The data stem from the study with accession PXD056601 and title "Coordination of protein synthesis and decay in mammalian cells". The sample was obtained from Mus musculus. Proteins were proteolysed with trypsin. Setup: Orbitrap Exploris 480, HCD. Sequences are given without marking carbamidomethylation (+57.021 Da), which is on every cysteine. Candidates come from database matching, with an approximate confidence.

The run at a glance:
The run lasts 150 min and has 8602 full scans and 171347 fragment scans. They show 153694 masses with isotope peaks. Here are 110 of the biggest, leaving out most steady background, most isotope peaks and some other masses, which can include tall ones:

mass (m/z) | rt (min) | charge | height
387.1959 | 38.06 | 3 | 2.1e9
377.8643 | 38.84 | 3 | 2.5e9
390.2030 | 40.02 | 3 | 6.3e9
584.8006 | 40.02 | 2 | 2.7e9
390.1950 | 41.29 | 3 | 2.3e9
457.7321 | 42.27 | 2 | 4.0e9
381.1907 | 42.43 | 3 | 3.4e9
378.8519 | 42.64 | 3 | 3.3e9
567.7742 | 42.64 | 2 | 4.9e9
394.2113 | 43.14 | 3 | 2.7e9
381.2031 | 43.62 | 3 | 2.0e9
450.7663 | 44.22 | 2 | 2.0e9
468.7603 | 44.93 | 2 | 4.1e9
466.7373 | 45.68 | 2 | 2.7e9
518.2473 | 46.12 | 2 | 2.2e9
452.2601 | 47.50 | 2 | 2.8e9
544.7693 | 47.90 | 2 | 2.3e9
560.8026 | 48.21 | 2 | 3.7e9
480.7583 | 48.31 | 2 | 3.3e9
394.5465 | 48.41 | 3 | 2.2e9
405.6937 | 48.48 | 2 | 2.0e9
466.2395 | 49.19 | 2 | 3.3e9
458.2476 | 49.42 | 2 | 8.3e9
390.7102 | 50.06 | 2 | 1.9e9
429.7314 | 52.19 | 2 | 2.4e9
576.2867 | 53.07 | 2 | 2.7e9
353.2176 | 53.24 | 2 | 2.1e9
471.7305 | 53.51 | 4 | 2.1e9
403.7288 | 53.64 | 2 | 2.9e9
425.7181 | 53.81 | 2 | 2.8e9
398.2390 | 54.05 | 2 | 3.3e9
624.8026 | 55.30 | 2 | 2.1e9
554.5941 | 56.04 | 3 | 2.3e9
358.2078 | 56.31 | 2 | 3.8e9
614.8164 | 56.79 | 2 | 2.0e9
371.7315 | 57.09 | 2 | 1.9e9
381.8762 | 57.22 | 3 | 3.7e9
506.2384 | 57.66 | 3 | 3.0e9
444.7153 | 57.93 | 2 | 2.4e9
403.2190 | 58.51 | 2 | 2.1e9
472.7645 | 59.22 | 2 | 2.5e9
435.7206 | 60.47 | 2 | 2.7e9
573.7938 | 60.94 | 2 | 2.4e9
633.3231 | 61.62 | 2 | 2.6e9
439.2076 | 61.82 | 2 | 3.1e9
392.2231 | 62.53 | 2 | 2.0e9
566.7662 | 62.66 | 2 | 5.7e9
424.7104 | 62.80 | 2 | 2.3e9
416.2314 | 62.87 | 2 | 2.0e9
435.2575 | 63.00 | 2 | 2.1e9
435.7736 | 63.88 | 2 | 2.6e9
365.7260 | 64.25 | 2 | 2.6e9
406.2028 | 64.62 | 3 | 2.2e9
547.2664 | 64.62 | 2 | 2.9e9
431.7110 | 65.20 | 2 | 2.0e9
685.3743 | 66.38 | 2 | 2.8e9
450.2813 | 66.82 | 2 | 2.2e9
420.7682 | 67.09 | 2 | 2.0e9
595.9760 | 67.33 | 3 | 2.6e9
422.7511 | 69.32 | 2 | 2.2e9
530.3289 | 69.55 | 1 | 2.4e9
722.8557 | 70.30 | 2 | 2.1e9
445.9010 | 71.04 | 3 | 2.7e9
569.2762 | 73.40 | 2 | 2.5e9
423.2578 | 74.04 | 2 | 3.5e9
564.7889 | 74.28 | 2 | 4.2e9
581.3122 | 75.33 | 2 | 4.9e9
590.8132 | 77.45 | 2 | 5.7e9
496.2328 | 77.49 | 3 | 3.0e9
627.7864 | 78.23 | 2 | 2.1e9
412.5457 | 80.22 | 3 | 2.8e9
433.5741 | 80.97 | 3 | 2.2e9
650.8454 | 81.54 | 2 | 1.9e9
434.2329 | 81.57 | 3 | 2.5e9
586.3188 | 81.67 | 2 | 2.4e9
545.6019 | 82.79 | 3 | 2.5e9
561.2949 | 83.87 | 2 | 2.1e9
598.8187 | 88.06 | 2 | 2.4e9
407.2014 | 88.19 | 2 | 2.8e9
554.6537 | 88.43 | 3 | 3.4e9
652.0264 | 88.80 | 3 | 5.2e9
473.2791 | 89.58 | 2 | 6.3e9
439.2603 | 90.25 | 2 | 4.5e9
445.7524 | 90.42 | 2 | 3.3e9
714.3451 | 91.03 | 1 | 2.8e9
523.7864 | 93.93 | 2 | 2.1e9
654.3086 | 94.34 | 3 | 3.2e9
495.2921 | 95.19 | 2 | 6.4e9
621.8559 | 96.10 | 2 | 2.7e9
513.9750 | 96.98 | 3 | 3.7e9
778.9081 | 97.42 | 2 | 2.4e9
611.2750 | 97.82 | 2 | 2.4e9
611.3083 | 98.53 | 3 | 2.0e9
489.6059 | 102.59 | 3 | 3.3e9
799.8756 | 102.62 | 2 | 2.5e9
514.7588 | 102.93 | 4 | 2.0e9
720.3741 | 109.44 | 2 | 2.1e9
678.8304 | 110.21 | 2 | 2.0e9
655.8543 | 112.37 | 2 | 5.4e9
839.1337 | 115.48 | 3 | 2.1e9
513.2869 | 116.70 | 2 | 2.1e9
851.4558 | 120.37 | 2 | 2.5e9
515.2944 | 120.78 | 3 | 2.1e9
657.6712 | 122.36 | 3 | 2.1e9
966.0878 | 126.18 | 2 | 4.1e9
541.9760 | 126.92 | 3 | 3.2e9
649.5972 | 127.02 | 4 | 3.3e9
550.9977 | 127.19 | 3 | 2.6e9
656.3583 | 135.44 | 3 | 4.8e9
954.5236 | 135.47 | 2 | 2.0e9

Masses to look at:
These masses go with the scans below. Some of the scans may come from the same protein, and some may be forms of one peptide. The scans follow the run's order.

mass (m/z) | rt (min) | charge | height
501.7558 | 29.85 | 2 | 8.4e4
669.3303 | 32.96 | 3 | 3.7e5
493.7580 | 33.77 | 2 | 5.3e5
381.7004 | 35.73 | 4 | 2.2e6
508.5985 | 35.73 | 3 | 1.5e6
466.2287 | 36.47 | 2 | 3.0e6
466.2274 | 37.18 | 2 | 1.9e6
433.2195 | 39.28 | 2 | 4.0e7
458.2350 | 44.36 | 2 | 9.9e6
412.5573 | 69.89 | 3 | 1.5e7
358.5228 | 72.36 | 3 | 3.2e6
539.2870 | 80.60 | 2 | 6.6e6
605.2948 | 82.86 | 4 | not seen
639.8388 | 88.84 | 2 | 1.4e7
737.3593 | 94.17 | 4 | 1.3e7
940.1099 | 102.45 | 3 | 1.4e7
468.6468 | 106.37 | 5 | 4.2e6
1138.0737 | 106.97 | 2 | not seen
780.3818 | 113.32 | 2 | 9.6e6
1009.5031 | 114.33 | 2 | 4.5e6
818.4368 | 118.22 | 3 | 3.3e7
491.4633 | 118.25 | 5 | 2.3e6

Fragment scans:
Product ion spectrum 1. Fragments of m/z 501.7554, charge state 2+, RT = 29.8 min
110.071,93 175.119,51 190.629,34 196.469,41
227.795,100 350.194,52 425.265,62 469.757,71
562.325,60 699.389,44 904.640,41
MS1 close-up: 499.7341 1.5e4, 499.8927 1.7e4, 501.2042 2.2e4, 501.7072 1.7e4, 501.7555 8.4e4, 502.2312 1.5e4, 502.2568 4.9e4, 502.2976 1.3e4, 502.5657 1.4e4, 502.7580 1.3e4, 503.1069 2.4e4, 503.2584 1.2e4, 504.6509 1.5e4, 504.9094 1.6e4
Peptide call: M(ox)GVHHLHR (0.99)
Source protein: Tight junction-associated protein 1 (Tjap1, Q9DCD5)
Interpreted peaks:
175.119  y1
425.265  y3
562.325  y4
699.389  y5
350.194  y5(2+)
469.757  p-64(2+)
110.071  H immonium

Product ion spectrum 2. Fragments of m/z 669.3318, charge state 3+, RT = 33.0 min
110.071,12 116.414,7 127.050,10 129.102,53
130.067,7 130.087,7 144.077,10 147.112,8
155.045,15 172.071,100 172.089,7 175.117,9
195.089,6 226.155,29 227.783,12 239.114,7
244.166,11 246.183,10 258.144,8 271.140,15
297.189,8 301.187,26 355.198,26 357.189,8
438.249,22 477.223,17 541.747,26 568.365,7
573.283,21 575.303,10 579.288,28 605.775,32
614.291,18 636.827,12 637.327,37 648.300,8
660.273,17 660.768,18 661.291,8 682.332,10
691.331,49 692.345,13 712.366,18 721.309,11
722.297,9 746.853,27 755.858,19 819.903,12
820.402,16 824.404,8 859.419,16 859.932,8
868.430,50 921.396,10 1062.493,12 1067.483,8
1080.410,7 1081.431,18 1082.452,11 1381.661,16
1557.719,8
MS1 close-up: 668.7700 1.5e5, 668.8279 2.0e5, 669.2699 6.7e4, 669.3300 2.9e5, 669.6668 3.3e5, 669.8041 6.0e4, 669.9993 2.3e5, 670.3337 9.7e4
Peptide call: GNVPKEPAKEEDHHHGPK (0.99)
Source protein: Interferon-activable protein 204 (Ifi204, P0DOV2)
Interpreted peaks:
147.112  y1
244.166  y2
301.187  y3
438.249  y4
575.303  y5
712.366  y6
1381.661  y12
691.331  y12(2+)
755.858  y13(2+)
819.903  y14(2+)
868.430  y15(2+)
579.288  y15(3+)
172.071  b2
271.140  b3
129.102  y1-18
130.087  y1-17
226.155  y2-18
682.332  y12-18(2+)
746.853  y13-18(2+)
859.419  y15-18(2+)
155.045  b2-17
144.077  a2
195.089  int. HG
258.144  int. KE
355.198  int. PKE
110.071  H immonium
820.402  y14(2+) M+1

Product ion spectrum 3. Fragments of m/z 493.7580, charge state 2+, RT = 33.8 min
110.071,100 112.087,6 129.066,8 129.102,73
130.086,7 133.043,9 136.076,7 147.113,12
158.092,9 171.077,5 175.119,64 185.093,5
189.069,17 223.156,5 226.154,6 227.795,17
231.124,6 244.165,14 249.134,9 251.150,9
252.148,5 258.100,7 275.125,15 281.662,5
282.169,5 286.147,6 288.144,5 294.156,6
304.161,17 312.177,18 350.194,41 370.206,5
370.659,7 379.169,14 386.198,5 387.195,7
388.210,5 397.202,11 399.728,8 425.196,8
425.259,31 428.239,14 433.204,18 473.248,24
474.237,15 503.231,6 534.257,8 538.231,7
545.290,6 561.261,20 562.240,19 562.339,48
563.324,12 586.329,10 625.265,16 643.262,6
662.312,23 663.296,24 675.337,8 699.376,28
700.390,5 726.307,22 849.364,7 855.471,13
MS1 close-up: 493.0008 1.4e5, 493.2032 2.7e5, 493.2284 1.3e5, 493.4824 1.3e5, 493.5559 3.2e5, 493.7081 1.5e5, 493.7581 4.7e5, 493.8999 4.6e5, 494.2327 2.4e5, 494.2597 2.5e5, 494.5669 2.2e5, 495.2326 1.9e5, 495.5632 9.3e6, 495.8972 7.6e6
Compared with scan 1, this peptide measures about 15.99 Da lighter. Shared peaks include that scan's y1, y3, y5 and y5(2+).
Peptide call: MGVHHLHR (0.99)
Source protein: Tight junction-associated protein 1 (Tjap1, Q9DCD5)
Interpreted peaks:
175.119  y1
312.177  y2
425.259  y3
281.662  y4(2+)
699.376  y5
350.194  y5(2+)
399.728  y6(2+)
855.471  y7
428.239  y7(2+)
189.069  b2
425.196  b4
675.337  b6
158.092  y1-17
545.290  y4-17
397.202  a4
294.156  int. GVH
388.210  int. HHL
110.071  H immonium
112.087  R-17 immonium

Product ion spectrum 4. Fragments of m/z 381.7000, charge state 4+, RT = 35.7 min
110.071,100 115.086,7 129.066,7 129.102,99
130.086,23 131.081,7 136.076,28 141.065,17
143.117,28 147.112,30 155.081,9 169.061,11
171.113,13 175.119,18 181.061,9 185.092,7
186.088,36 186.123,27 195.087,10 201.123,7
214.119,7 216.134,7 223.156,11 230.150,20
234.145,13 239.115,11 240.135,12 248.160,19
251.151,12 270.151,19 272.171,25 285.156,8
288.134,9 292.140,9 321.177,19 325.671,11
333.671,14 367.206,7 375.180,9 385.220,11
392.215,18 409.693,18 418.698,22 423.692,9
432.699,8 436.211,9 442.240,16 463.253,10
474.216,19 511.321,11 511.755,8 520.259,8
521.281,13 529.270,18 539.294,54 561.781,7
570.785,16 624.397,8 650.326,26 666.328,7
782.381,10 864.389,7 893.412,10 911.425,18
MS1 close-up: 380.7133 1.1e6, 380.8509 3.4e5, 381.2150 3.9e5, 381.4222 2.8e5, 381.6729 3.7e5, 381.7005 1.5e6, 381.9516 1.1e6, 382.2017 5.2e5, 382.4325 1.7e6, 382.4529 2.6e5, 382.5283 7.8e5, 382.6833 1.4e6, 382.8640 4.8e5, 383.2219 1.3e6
Peptide call: VANVTKEDQPGHTK (0.99)
Source protein: Zinc finger protein 592 (Znf592, Q8BHZ4)
Interpreted peaks:
147.112  y1
248.160  y2
385.220  y3
442.240  y4
539.294  y5
270.151  y5(2+)
782.381  y7
911.425  y8
520.259  y9(2+)
570.785  y10(2+)
171.113  b2
285.156  b3
129.102  y1-18
130.086  y1-17
230.150  y2-18
367.206  y3-18
521.281  y5-18
650.326  y6-17
325.671  y6-17(2+)
893.412  y8-18
511.755  y9-17(2+)
561.781  b11-17(2+)
143.117  a2
155.081  int. PG
186.088  int. AN
186.123  int. NV-28
195.087  int. GH
201.123  int. VT
214.119  int. NV
239.115  int. HT
292.140  int. PGH
110.071  H immonium
Further peaks fit a co-eluting peptide: EKRDDGYEAAASSK/4 at m/z 382.43, with y2 234.145, y3 321.177, y4 392.215, y5 463.253, b4 529.270, b7 864.389

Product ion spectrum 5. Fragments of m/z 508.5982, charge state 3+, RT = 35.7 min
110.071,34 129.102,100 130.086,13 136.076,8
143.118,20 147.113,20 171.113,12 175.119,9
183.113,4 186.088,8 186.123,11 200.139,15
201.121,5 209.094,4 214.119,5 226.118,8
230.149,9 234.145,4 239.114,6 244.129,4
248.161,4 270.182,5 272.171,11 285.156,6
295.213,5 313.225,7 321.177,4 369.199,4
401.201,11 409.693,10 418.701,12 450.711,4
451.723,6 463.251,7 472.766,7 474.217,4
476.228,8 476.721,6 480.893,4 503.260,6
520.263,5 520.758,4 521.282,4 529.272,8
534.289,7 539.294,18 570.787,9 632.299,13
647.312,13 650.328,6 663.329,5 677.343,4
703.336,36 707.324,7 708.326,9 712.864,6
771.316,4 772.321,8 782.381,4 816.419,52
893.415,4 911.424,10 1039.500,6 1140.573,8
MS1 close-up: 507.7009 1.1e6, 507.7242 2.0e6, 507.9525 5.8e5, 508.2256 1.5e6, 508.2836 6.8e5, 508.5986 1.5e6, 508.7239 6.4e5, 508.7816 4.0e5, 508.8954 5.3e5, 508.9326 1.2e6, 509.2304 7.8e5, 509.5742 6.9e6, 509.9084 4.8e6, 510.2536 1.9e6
The same neutral mass as scan 4, at another charge and at about the same time. Shared peaks include that scan's b3, y1, y2, y5, y7, y8, y9(2+) and y10(2+).
Peptide call: VANVTKEDQPGHTK (0.99)
Source protein: Zinc finger protein 592 (Znf592, Q8BHZ4)
Interpreted peaks:
147.113  y1
248.161  y2
539.294  y5
782.381  y7
911.424  y8
520.263  y9(2+)
1140.573  y10
570.787  y10(2+)
677.343  y12(2+)
712.864  y13(2+)
171.113  b2
285.156  b3
129.102  y1-18
130.086  y1-17
230.149  y2-18
521.282  y5-18
650.328  y6-17
893.415  y8-18
143.118  a2
474.217  int. TKED
110.071  H immonium
Further peaks fit a co-eluting peptide: EKRDDGYEAAASSK/3 at m/z 509.57, with y2 234.145, y3 321.177, y5 463.251, b4 529.272, y6 534.289, y7 663.329

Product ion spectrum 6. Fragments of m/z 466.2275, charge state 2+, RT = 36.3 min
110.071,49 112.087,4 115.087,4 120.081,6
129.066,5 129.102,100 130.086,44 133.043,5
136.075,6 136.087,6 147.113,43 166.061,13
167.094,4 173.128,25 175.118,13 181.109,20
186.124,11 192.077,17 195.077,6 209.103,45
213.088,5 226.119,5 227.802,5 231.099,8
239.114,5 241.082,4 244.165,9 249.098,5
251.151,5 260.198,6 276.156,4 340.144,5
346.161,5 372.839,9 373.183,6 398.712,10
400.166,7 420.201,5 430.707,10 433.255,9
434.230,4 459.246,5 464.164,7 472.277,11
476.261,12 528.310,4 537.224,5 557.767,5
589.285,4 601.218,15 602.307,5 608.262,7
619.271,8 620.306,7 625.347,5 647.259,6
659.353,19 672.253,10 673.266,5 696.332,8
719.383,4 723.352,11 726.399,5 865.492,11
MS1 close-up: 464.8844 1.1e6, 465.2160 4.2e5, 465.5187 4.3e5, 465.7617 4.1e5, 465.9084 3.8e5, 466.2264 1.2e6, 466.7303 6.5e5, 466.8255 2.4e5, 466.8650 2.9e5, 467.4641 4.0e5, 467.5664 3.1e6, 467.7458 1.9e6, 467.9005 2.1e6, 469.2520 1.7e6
Peptide call: AHMM(ox)NAIK (0.90); or AHM(ox)MNAIK (0.10)
The doubt is over which residue is modified.
Source protein: Probable rRNA-processing protein EBP2 (Ebna1bp2, Q9D903)
Interpreted peaks, assuming the first:
147.113  y1
260.198  y2
723.352  y6
430.707  y7(2+)
209.103  b2
340.144  b3
601.218  b5
672.253  b6
129.102  y1-18
130.086  y1-17
528.310  y5-64
659.353  y6-64
398.712  y7-64(2+)
537.224  b5-64
608.262  b6-64
181.109  a2
434.230  p-64(2+)
464.164  int. MM(ox)NA
110.071  H immonium

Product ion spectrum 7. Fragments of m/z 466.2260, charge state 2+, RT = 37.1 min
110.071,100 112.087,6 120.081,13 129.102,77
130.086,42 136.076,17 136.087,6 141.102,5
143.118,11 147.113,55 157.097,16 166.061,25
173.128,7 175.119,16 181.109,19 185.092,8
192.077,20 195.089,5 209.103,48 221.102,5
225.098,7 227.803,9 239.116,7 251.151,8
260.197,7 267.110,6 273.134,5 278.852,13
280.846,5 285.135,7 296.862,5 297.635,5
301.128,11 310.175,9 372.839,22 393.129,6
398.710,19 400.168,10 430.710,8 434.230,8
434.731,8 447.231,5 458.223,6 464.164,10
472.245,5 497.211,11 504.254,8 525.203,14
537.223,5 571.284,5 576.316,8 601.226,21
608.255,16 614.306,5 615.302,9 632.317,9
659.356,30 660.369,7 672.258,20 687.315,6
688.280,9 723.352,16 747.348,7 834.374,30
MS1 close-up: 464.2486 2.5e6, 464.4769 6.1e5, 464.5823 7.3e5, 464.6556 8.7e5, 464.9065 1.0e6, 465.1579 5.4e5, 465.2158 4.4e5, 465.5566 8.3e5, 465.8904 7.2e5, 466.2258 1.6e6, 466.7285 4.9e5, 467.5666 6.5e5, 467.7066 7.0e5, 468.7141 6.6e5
The same precursor as scan 6. A modification may sit on another residue here, which would move the fragments between the two sites. Recurring here: that scan's b2, b5, b6, y1, y2, y6 and y7(2+).
Peptide call: AHM(ox)MNAIK (0.90); or AHMM(ox)NAIK (0.05)
The doubt is over which residue is modified.
Source protein: Probable rRNA-processing protein EBP2 (Ebna1bp2, Q9D903)
Interpreted peaks, assuming the first:
147.113  y1
260.197  y2
576.316  y5
723.352  y6
430.710  y7(2+)
209.103  b2
601.226  b5
672.258  b6
129.102  y1-18
130.086  y1-17
659.356  y6-64
398.710  y7-64(2+)
537.223  b5-64
181.109  a2
434.230  p-64(2+)
464.164  int. M(ox)MNA
110.071  H immonium
434.731  p-64(2+) M+1

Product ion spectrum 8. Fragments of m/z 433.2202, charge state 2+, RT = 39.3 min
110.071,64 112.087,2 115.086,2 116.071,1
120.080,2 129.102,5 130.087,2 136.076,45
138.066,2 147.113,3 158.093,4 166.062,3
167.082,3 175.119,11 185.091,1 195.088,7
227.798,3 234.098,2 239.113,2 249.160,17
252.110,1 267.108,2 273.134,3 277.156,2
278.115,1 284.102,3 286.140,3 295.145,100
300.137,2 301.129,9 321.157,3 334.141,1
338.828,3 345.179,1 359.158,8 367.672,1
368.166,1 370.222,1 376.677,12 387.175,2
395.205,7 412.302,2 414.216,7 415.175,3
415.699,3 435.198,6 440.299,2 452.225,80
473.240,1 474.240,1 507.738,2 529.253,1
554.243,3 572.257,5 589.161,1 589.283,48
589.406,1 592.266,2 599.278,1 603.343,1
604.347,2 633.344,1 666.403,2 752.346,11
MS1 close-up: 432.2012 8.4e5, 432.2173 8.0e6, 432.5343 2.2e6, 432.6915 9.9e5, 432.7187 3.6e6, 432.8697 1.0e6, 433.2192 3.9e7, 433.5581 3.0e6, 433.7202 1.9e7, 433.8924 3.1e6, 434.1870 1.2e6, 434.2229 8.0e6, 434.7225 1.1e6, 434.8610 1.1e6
Peptide call: LYHGGYR (0.99)
Source protein: Isoform 2 of DNA repair protein SWI5 homolog (Swi5, Q8K3D3-2) (or a close relative)
Interpreted peaks:
175.119  y1
395.205  y3
452.225  y4
589.283  y5
295.145  y5(2+)
752.346  y6
376.677  y6(2+)
277.156  b2
414.216  b3
158.093  y1-17
321.157  y2-17
435.198  y4-17
572.257  y5-17
368.166  y6-17(2+)
249.160  a2
195.088  int. HG
252.110  int. HGG
273.134  int. YH-28
278.115  int. GGY
301.129  int. YH
415.175  int. YHGG
110.071  H immonium
112.087  R-17 immonium
136.076  Y immonium

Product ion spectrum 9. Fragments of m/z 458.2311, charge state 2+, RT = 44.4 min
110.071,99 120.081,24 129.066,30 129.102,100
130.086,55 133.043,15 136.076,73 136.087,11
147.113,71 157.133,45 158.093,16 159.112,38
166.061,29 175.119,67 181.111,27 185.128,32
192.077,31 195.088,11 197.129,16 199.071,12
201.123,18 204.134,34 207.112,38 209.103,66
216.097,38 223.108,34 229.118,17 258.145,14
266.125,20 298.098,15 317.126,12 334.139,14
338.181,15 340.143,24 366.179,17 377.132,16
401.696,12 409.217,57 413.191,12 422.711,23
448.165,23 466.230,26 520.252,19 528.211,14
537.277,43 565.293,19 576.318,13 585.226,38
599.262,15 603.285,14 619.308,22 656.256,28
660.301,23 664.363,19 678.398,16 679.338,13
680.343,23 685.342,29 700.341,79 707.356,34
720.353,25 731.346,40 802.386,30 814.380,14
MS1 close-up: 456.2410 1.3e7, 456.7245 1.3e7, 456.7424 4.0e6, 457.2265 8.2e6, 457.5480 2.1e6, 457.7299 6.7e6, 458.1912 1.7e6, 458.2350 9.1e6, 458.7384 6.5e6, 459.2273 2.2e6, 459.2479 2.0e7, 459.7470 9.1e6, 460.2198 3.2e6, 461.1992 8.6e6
Relative to scan 7, the neutral mass is about 15.99 Da lighter. The peaks in common include that scan's b2, y1 and y5. Moved by the same mass, divided by the ion's charge: scan 7's b5 to 585.226, b6 to 656.256, y6 to 707.356, y7(2+) to 422.711.
Peptide call: AHMMNAIK (0.99)
Source protein: Probable rRNA-processing protein EBP2 (Ebna1bp2, Q9D903)
Interpreted peaks:
147.113  y1
576.318  y5
707.356  y6
422.711  y7(2+)
209.103  b2
340.143  b3
585.226  b5
656.256  b6
129.102  y1-18
130.086  y1-17
317.126  int. MNA
377.132  int. MMN
448.165  int. MMNA
110.071  H immonium

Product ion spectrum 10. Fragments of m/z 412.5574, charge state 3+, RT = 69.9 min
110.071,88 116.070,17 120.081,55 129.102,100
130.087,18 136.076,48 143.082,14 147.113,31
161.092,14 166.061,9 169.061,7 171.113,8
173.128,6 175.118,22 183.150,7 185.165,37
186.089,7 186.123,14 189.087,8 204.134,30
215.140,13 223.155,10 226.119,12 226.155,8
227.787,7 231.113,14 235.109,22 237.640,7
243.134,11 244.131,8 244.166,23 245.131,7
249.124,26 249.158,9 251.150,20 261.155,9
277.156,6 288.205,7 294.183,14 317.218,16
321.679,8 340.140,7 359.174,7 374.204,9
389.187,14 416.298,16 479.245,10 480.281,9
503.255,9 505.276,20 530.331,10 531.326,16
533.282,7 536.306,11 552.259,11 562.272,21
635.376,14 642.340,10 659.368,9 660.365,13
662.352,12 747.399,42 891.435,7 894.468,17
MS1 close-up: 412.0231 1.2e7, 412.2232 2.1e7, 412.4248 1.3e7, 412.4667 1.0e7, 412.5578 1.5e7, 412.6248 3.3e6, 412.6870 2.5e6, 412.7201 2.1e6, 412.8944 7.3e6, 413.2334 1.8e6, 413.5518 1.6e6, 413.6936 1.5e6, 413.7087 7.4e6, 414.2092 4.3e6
Peptide call: VIEFSEDKIR (0.99)
Source protein: Tight junction-associated protein 1 (Tjap1, Q9DCD5)
Interpreted peaks:
175.118  y1
288.205  y2
416.298  y3
531.326  y4
660.365  y5
747.399  y6
374.204  y6(2+)
894.468  y7
321.679  y5-18(2+)
503.255  y8-18(2+)
185.165  a2
120.081  F immonium

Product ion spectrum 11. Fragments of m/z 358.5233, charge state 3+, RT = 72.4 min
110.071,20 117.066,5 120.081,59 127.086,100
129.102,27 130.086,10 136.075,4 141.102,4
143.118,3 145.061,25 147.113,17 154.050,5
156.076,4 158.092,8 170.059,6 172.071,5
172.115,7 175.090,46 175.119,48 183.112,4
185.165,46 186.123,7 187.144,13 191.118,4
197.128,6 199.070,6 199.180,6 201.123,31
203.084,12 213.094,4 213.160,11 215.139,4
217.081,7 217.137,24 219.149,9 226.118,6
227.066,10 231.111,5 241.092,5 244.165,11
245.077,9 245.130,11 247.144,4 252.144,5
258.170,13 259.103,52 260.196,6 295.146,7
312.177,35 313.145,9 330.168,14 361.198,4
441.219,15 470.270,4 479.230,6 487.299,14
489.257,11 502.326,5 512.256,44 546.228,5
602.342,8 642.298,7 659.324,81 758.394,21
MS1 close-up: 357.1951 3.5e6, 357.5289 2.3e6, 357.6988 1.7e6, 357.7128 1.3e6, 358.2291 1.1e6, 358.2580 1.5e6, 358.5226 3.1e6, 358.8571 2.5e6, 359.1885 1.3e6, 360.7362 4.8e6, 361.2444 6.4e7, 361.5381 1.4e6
Peptide call: AMLVFAEHR (0.99)
Source protein: Lysosomal Pro-X carboxypeptidase (Prcp, Q7TMR0)
Interpreted peaks:
175.119  y1
312.177  y2
441.219  y3
512.256  y4
659.324  y5
330.168  y5(2+)
758.394  y6
203.084  b2
158.092  y1-17
642.298  y5-17
175.090  a2
185.165  int. LV-28
213.160  int. LV
217.137  int. ML-28
219.149  int. VF-28
245.130  int. ML
247.144  int. VF
110.071  H immonium
120.081  F immonium

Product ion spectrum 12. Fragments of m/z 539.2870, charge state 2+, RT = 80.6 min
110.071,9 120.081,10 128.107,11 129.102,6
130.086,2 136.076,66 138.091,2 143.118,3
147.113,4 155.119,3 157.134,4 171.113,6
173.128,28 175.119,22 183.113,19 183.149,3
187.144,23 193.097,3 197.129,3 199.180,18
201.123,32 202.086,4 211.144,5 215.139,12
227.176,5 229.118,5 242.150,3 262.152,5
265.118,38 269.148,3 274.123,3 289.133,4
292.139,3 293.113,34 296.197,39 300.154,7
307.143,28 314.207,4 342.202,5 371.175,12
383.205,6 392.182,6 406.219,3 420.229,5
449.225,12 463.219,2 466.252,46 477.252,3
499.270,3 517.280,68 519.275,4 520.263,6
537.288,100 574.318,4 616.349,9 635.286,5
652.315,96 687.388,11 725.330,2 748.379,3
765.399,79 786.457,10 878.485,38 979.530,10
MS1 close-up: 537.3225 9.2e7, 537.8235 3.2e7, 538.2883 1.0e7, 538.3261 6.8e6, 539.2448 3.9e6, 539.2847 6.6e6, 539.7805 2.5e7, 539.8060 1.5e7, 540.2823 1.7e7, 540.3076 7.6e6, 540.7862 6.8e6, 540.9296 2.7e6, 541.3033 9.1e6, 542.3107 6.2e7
Peptide call: no confident match
Part of the spectrum fits: YEVAVPLCK/2 at m/z 539.78, with y1 147.113, b2 293.113, y2 307.143, b3 392.182, y3 420.229, b4 463.219, y4 517.280, y5 616.349, y6 687.388, y7 786.457

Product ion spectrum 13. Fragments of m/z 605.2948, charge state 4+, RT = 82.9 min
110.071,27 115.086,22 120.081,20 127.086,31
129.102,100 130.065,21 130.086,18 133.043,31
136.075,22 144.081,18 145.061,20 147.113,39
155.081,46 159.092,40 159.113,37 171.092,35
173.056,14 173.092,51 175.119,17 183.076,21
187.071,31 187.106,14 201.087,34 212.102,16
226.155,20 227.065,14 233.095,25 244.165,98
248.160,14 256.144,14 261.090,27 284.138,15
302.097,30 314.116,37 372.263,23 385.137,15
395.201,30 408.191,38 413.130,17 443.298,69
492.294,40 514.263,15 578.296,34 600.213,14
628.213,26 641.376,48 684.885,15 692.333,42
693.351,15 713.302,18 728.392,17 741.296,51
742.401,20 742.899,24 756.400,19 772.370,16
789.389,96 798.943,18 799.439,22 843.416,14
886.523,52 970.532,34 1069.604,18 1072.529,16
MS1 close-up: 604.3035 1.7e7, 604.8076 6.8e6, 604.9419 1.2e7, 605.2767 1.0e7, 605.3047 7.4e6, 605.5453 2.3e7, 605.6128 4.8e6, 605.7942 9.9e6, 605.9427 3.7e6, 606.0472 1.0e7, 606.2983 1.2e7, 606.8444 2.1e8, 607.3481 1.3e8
Peptide call: no peptide assigned
Part of the spectrum fits: SGCEGHLPWPNGICTK/3 at m/z 604.94, with b2 145.061, y1 147.113, y2 248.160, y3 408.191, y5 578.296, b6 628.213, b7 741.296, y7 789.389, y9 1072.529

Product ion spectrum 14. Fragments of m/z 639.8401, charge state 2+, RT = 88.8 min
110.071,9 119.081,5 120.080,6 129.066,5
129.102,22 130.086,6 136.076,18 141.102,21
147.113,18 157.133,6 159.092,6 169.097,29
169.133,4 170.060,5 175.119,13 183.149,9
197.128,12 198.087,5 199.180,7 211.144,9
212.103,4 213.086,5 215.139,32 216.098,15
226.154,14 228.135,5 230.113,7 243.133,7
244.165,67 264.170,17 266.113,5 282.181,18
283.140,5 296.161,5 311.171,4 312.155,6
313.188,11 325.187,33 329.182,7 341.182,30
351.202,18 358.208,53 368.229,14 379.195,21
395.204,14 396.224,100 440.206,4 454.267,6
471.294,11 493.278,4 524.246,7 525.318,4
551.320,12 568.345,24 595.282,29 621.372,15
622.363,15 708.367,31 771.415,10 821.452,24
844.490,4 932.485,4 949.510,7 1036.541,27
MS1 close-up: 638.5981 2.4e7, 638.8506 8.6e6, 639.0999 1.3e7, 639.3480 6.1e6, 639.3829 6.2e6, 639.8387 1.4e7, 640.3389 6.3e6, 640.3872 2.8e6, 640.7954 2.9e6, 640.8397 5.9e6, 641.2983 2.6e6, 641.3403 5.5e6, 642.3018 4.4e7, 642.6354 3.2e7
Peptide call: EISQLIAEGYR (0.99)
Source protein: Isoform 2 of DNA repair protein SWI5 homolog (Swi5, Q8K3D3-2) (or a close relative)
Interpreted peaks:
175.119  y1
395.204  y3
524.246  y4
595.282  y5
708.367  y6
821.452  y7
949.510  y8
1036.541  y9
243.133  b2
932.485  y8-17
312.155  b3-18
215.139  a2
311.171  int. ISQ-18
329.182  int. ISQ
136.076  Y immonium

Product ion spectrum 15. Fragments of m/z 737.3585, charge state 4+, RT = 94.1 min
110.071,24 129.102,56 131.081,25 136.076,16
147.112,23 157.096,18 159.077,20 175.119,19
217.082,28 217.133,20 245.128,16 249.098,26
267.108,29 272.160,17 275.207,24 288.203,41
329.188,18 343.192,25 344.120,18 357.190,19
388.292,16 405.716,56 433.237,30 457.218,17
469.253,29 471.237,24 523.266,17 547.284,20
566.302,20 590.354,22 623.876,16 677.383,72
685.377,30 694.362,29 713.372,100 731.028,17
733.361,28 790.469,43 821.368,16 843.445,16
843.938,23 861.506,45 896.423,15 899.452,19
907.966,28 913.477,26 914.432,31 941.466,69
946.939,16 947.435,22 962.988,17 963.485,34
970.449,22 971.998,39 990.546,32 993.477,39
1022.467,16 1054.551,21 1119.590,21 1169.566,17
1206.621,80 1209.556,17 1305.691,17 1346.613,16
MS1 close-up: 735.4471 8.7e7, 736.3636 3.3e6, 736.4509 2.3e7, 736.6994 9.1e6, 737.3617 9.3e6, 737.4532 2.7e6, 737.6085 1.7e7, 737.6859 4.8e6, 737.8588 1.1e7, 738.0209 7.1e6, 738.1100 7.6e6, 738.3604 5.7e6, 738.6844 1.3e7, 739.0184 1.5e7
Peptide call: SPQRPFPMIDENNDVSEEALSSDIKK (0.99)
Source protein: Isoform 2 of DNA repair protein SWI5 homolog (Swi5, Q8K3D3-2) (or a close relative)
Interpreted peaks:
147.112  y1
275.207  y2
388.292  y3
590.354  y5
677.383  y6
790.469  y7
861.506  y8
990.546  y9
1119.590  y10
1206.621  y11
1305.691  y12
946.939  y17(2+)
469.253  b4
566.302  b5
713.372  b6
357.190  b6(2+)
405.716  b7(2+)
941.466  b8
471.237  b8(2+)
1054.551  b9
821.368  b14(2+)
129.102  y1-18
157.096  a2
685.377  a6
913.477  a8
217.082  int. SE
217.133  int. PF-28
245.128  int. PF
344.120  int. NND
947.435  y17(2+) M+1
Further peaks fit a co-eluting peptide: SALLDDHLHSEPYWSGDLR/3 at m/z 737.68, with b2 159.077, y1 175.119, b3 272.160, y2 288.203, y5 547.284, y6 733.361, y7 896.423, y8 993.477, y10 1209.556, y11 1346.613

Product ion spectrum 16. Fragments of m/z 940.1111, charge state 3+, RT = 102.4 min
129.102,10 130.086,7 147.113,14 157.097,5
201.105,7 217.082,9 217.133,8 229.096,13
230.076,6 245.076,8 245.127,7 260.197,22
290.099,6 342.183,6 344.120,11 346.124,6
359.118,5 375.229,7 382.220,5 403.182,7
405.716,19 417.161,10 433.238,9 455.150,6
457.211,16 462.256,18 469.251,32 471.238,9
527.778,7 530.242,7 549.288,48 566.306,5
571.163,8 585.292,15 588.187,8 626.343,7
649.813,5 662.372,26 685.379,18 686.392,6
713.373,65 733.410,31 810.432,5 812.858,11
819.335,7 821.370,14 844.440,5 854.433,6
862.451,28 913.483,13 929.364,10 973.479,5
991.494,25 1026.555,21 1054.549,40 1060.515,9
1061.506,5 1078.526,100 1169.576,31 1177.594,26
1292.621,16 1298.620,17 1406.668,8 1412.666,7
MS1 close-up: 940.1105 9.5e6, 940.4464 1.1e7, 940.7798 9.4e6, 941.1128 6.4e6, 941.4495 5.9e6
Relative to scan 15, the neutral mass is about 128.09 Da lighter. Shared peaks include scan 15's b4, b5, b6, b7(2+), b8(2+), b9, b14(2+) and y1. Moved by the same mass: that scan's y3 to 260.197 (y2 here), y5 to 462.256 (y4 here), y6 to 549.288 (y5 here), y7 to 662.372 (y6 here), y8 to 733.410 (y7 here).
Peptide call: SPQRPFPMIDENNDVSEEALSSDIK (0.99)
Source protein: Isoform 2 of DNA repair protein SWI5 homolog (Swi5, Q8K3D3-2) (or a close relative)
Interpreted peaks:
147.113  y1
260.197  y2
462.256  y4
549.288  y5
662.372  y6
733.410  y7
862.451  y8
991.494  y9
1078.526  y10
1177.594  y11
1292.621  y12
1406.668  y13
469.251  b4
566.306  b5
713.373  b6
810.432  b7
405.716  b7(2+)
471.238  b8(2+)
1054.549  b9
527.778  b9(2+)
1169.576  b10
585.292  b10(2+)
1298.620  b11
649.813  b11(2+)
1412.666  b12
821.370  b14(2+)
129.102  y1-18
130.086  y1-17
844.440  y8-18
973.479  y9-18
1060.515  y10-18
1061.506  y10-17
812.858  b14-17(2+)
157.097  a2
685.379  a6
1026.555  a9
217.082  int. SE
217.133  int. PF-28
230.076  int. ND
245.076  int. DE
245.127  int. PF
290.099  int. SSD
342.183  int. PFP
344.120  int. NND
346.124  int. SEE
359.118  int. DEN
382.220  int. PQR
403.182  int. LSSD
417.161  int. SEEA
457.211  int. PMID
626.343  int. PQRPF

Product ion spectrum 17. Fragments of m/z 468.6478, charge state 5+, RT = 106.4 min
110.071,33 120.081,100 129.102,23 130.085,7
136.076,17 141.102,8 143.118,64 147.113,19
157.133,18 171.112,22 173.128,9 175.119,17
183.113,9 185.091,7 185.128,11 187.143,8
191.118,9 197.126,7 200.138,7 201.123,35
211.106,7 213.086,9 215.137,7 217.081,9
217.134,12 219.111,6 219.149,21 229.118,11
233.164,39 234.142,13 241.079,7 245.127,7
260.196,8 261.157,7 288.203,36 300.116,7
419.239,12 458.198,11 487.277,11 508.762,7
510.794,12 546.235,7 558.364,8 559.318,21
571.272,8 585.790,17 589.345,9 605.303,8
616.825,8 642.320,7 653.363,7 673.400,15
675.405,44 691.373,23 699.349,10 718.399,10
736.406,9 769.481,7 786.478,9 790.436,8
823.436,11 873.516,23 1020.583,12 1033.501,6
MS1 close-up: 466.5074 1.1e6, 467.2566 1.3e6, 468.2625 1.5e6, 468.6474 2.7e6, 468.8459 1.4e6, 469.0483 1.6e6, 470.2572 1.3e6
Peptide call: DITDTLVAINIHDGAHHLDLR (0.90)
Source protein: Lysosomal Pro-X carboxypeptidase (Prcp, Q7TMR0)
Interpreted peaks:
175.119  y1
288.203  y2
653.363  y5
790.436  y6
1033.501  y9
585.790  y10(2+)
699.349  y12(2+)
229.118  b2
546.235  b5
211.106  b2-18
201.123  a2
110.071  H immonium

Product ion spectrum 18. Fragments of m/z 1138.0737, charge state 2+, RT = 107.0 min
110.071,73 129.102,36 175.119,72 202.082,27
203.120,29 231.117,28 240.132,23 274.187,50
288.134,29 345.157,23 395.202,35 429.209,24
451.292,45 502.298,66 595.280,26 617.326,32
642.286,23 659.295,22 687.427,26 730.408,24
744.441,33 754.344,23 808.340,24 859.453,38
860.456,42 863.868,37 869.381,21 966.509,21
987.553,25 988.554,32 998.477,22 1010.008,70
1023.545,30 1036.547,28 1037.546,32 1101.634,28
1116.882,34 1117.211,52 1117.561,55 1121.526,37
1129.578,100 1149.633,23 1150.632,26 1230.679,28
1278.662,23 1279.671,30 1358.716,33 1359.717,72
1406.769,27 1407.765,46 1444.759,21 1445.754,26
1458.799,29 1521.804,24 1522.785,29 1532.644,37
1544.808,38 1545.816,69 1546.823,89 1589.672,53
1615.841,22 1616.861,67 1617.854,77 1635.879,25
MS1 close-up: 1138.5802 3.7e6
Against scan 14, this peptide measures about 996.47 Da heavier. The peaks in common include scan 14's y1, y5 and y9.
Peptide call: EKHDMLDKEISQLIAEGYR (0.85); or anything else (0.15)
Source protein: Isoform 2 of DNA repair protein SWI5 homolog (Swi5, Q8K3D3-2) (or a close relative)
Interpreted peaks:
175.119  y1
595.280  y5
1036.547  y9
1149.633  y10
1278.662  y11
1406.769  y12
1521.804  y13
395.202  b3
754.344  b6
869.381  b7
1616.861  y14-18
1617.854  y14-17
240.132  b2-18
1129.578  p-17(2+)
110.071  H immonium
1037.546  y9 M+1
1150.632  y10 M+1
1279.671  y11 M+1
Further peaks fit a co-eluting peptide: MVNSNLASVEELKEIDVEVR/2 at m/z 1137.58, with b2 231.117, y2 274.187, b3 345.157, y4 502.298, y5 617.326, y6 730.408, y7 859.453, y11 1358.716, y13 1544.808

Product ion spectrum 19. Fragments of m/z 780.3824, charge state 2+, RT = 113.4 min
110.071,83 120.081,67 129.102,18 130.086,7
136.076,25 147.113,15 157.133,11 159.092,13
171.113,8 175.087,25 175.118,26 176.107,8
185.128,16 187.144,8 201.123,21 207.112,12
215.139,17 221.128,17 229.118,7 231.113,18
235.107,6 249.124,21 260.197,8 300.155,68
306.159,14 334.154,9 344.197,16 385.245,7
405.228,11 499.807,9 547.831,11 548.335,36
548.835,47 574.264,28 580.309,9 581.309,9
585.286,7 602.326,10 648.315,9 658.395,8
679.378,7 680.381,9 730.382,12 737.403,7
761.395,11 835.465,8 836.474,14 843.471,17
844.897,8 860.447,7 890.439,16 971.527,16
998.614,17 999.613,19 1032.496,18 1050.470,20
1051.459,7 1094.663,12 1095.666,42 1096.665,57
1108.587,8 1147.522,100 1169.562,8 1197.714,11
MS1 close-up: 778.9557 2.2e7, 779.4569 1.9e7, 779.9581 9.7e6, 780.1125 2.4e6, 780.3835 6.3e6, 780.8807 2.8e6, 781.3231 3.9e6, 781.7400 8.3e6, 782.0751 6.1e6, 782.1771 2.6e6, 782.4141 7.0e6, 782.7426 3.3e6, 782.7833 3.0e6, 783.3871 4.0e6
Peptide call: LADLPCELQDMVR (0.99)
Source protein: Tight junction-associated protein 1 (Tjap1, Q9DCD5)
Interpreted peaks:
175.118  y1
405.228  y3
648.315  y5
761.395  y6
890.439  y7
1050.470  y8
1147.522  y9
574.264  y9(2+)
185.128  b2
300.155  b3
157.133  a2

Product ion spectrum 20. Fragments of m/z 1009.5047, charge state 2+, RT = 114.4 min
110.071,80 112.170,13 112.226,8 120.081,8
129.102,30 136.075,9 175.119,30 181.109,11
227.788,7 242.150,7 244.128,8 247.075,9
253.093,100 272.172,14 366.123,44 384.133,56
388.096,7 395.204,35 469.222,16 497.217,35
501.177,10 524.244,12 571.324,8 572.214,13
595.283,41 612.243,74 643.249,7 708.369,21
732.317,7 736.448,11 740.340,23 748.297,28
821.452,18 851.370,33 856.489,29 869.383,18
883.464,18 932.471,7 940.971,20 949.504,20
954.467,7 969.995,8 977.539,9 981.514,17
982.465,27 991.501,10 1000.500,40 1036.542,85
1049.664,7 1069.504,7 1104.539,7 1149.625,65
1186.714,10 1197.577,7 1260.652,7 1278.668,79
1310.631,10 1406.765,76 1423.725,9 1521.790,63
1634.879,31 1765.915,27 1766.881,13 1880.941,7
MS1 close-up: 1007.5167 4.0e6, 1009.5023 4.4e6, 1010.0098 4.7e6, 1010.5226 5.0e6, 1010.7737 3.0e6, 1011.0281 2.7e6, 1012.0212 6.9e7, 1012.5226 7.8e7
Compared with scan 18, this peptide measures about 257.14 Da lighter. Recurring here: that scan's y1, y5, y9, y10, y11, y12 and y13. Moved by the same mass: that scan's b6 to 497.217 (b4 here), b7 to 612.243 (b5 here).
Peptide call: HDMLDKEISQLIAEGYR (0.99)
Source protein: Isoform 2 of DNA repair protein SWI5 homolog (Swi5, Q8K3D3-2) (or a close relative)
Interpreted peaks:
175.119  y1
395.204  y3
524.244  y4
595.283  y5
708.369  y6
821.452  y7
949.504  y8
1036.542  y9
1149.625  y10
1278.668  y11
1406.765  y12
1521.790  y13
1634.879  y14
1765.915  y15
883.464  y15(2+)
1880.941  y16
940.971  y16(2+)
253.093  b2
384.133  b3
497.217  b4
612.243  b5
740.340  b6
869.383  b7
982.465  b8
1069.504  b9
1310.631  b11
1423.725  b12
1260.652  y11-18
366.123  b3-18
851.370  b7-18
469.222  a4
954.467  a8
1000.500  p-18(2+)
242.150  int. QL
244.128  int. DK
247.075  int. DM
110.071  H immonium
136.075  Y immonium

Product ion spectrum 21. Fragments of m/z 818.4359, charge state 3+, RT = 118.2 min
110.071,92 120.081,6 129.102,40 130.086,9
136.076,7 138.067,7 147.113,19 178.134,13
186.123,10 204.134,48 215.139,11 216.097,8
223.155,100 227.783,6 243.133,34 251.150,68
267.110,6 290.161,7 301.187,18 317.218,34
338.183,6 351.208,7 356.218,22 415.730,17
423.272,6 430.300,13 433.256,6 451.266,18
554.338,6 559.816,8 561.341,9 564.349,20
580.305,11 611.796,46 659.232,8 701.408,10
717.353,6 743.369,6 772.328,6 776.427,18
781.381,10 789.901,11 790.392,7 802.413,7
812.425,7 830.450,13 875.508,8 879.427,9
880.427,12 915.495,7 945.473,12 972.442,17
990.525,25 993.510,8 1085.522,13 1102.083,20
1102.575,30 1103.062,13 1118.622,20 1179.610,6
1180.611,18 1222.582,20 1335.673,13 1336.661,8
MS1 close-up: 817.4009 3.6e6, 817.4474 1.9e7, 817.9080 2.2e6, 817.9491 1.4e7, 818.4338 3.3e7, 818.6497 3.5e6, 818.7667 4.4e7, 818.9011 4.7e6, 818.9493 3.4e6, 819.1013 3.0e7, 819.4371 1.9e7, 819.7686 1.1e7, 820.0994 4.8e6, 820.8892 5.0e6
Peptide call: HISLLHEYNDIKDVSQMLLGK (0.99)
Source protein: Isoform 2 of DNA repair protein SWI5 homolog (Swi5, Q8K3D3-2) (or a close relative)
Interpreted peaks:
147.113  y1
204.134  y2
317.218  y3
430.300  y4
561.341  y5
776.427  y7
875.508  y8
990.525  y9
1118.622  y10
559.816  y10(2+)
812.425  y14(2+)
945.473  y16(2+)
1102.083  y19(2+)
251.150  b2
338.183  b3
451.266  b4
564.349  b5
701.408  b6
351.208  b6(2+)
830.450  b7
415.730  b7(2+)
993.510  b8
1222.582  b10
611.796  b10(2+)
1335.673  b11
789.901  b13(2+)
129.102  y1-18
130.086  y1-17
186.123  y2-18
433.256  b4-18
781.381  b13-17(2+)
223.155  a2
423.272  a4
216.097  int. SQ
267.110  int. HE
110.071  H immonium
136.076  Y immonium
1102.575  y19(2+) M+1

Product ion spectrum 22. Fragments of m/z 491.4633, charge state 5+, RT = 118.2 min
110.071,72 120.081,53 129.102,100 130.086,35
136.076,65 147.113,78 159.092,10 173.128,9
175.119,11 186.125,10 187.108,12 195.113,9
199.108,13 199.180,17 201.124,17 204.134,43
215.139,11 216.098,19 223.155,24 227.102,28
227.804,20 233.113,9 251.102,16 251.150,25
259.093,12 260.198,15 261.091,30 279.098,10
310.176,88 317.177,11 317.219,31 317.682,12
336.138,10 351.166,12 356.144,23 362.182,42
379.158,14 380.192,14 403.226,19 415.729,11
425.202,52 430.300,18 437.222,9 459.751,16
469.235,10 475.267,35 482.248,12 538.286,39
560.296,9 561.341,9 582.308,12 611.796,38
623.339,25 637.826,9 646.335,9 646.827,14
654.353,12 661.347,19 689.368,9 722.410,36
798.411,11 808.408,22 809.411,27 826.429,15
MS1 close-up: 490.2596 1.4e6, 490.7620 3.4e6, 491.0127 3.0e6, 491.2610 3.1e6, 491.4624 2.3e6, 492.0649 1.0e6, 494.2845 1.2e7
The same neutral mass as scan 21, in a different charge state and at about the same time. The peaks in common include that scan's b2, b7(2+), b10(2+), y1, y2, y3, y4 and y5.
Peptide call: HISLLHEYNDIKDVSQMLLGK (0.90)
Source protein: Isoform 2 of DNA repair protein SWI5 homolog (Swi5, Q8K3D3-2) (or a close relative)
Interpreted peaks:
147.113  y1
204.134  y2
317.219  y3
430.300  y4
561.341  y5
251.150  b2
415.729  b7(2+)
611.796  b10(2+)
129.102  y1-18
130.086  y1-17
186.125  y2-18
187.108  y2-17
223.155  a2
110.071  H immonium
136.076  Y immonium
Further peaks fit a co-eluting peptide: EIHLWFKPEELIDYK/4 at m/z 490.76, with y2 310.176, b3 380.192, y3 425.202, y4 538.286, b6 826.429

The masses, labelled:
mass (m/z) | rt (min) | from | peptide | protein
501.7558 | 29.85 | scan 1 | M(ox)GVHHLHR | Tjap1
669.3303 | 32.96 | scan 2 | GNVPKEPAKEEDHHHGPK | Ifi204
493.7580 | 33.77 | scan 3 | MGVHHLHR | Tjap1
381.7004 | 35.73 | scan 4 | VANVTKEDQPGHTK | Znf592
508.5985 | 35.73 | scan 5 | VANVTKEDQPGHTK | Znf592
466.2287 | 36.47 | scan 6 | AHMM(ox)NAIK (site uncertain) | Ebna1bp2
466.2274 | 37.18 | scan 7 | AHM(ox)MNAIK (site uncertain) | Ebna1bp2
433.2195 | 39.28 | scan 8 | LYHGGYR | Swi5 (or a close relative)
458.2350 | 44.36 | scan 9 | AHMMNAIK | Ebna1bp2
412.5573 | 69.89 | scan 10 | VIEFSEDKIR | Tjap1
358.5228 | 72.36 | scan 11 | AMLVFAEHR | Prcp
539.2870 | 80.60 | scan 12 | unassigned | -
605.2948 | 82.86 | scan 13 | unassigned | -
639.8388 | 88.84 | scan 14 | EISQLIAEGYR | Swi5 (or a close relative)
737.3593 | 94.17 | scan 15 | SPQRPFPMIDENNDVSEEALSSDIKK | Swi5 (or a close relative)
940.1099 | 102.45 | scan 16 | SPQRPFPMIDENNDVSEEALSSDIK | Swi5 (or a close relative)
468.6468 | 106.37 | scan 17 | DITDTLVAINIHDGAHHLDLR | Prcp
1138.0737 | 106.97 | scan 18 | EKHDMLDKEISQLIAEGYR | Swi5 (or a close relative)
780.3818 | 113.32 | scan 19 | LADLPCELQDMVR | Tjap1
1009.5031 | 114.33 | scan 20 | HDMLDKEISQLIAEGYR | Swi5 (or a close relative)
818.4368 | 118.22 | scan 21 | HISLLHEYNDIKDVSQMLLGK | Swi5 (or a close relative)
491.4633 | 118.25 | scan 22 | HISLLHEYNDIKDVSQMLLGK | Swi5 (or a close relative)

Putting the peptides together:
- Scans 1, 3, 10 and 19: 3 peptides of Tight junction-associated protein 1 (Tjap1, Q9DCD5). These scans cover residues 191-203, 326-335 and 527-534 of its 549 residues.
- Scans 8, 14, 15, 16, 18, 20, 21 and 22: 7 peptides of Isoform 2 of DNA repair protein SWI5 homolog (Swi5, Q8K3D3-2). These scans cover residues 19-51, 54-72 and 79-99 of its 121 residues. Each could also come from a close relative.
- Scans 11 and 17: 2 peptides of Lysosomal Pro-X carboxypeptidase (Prcp, Q7TMR0). These scans cover residues 113-121 and 438-458 of its 491 residues.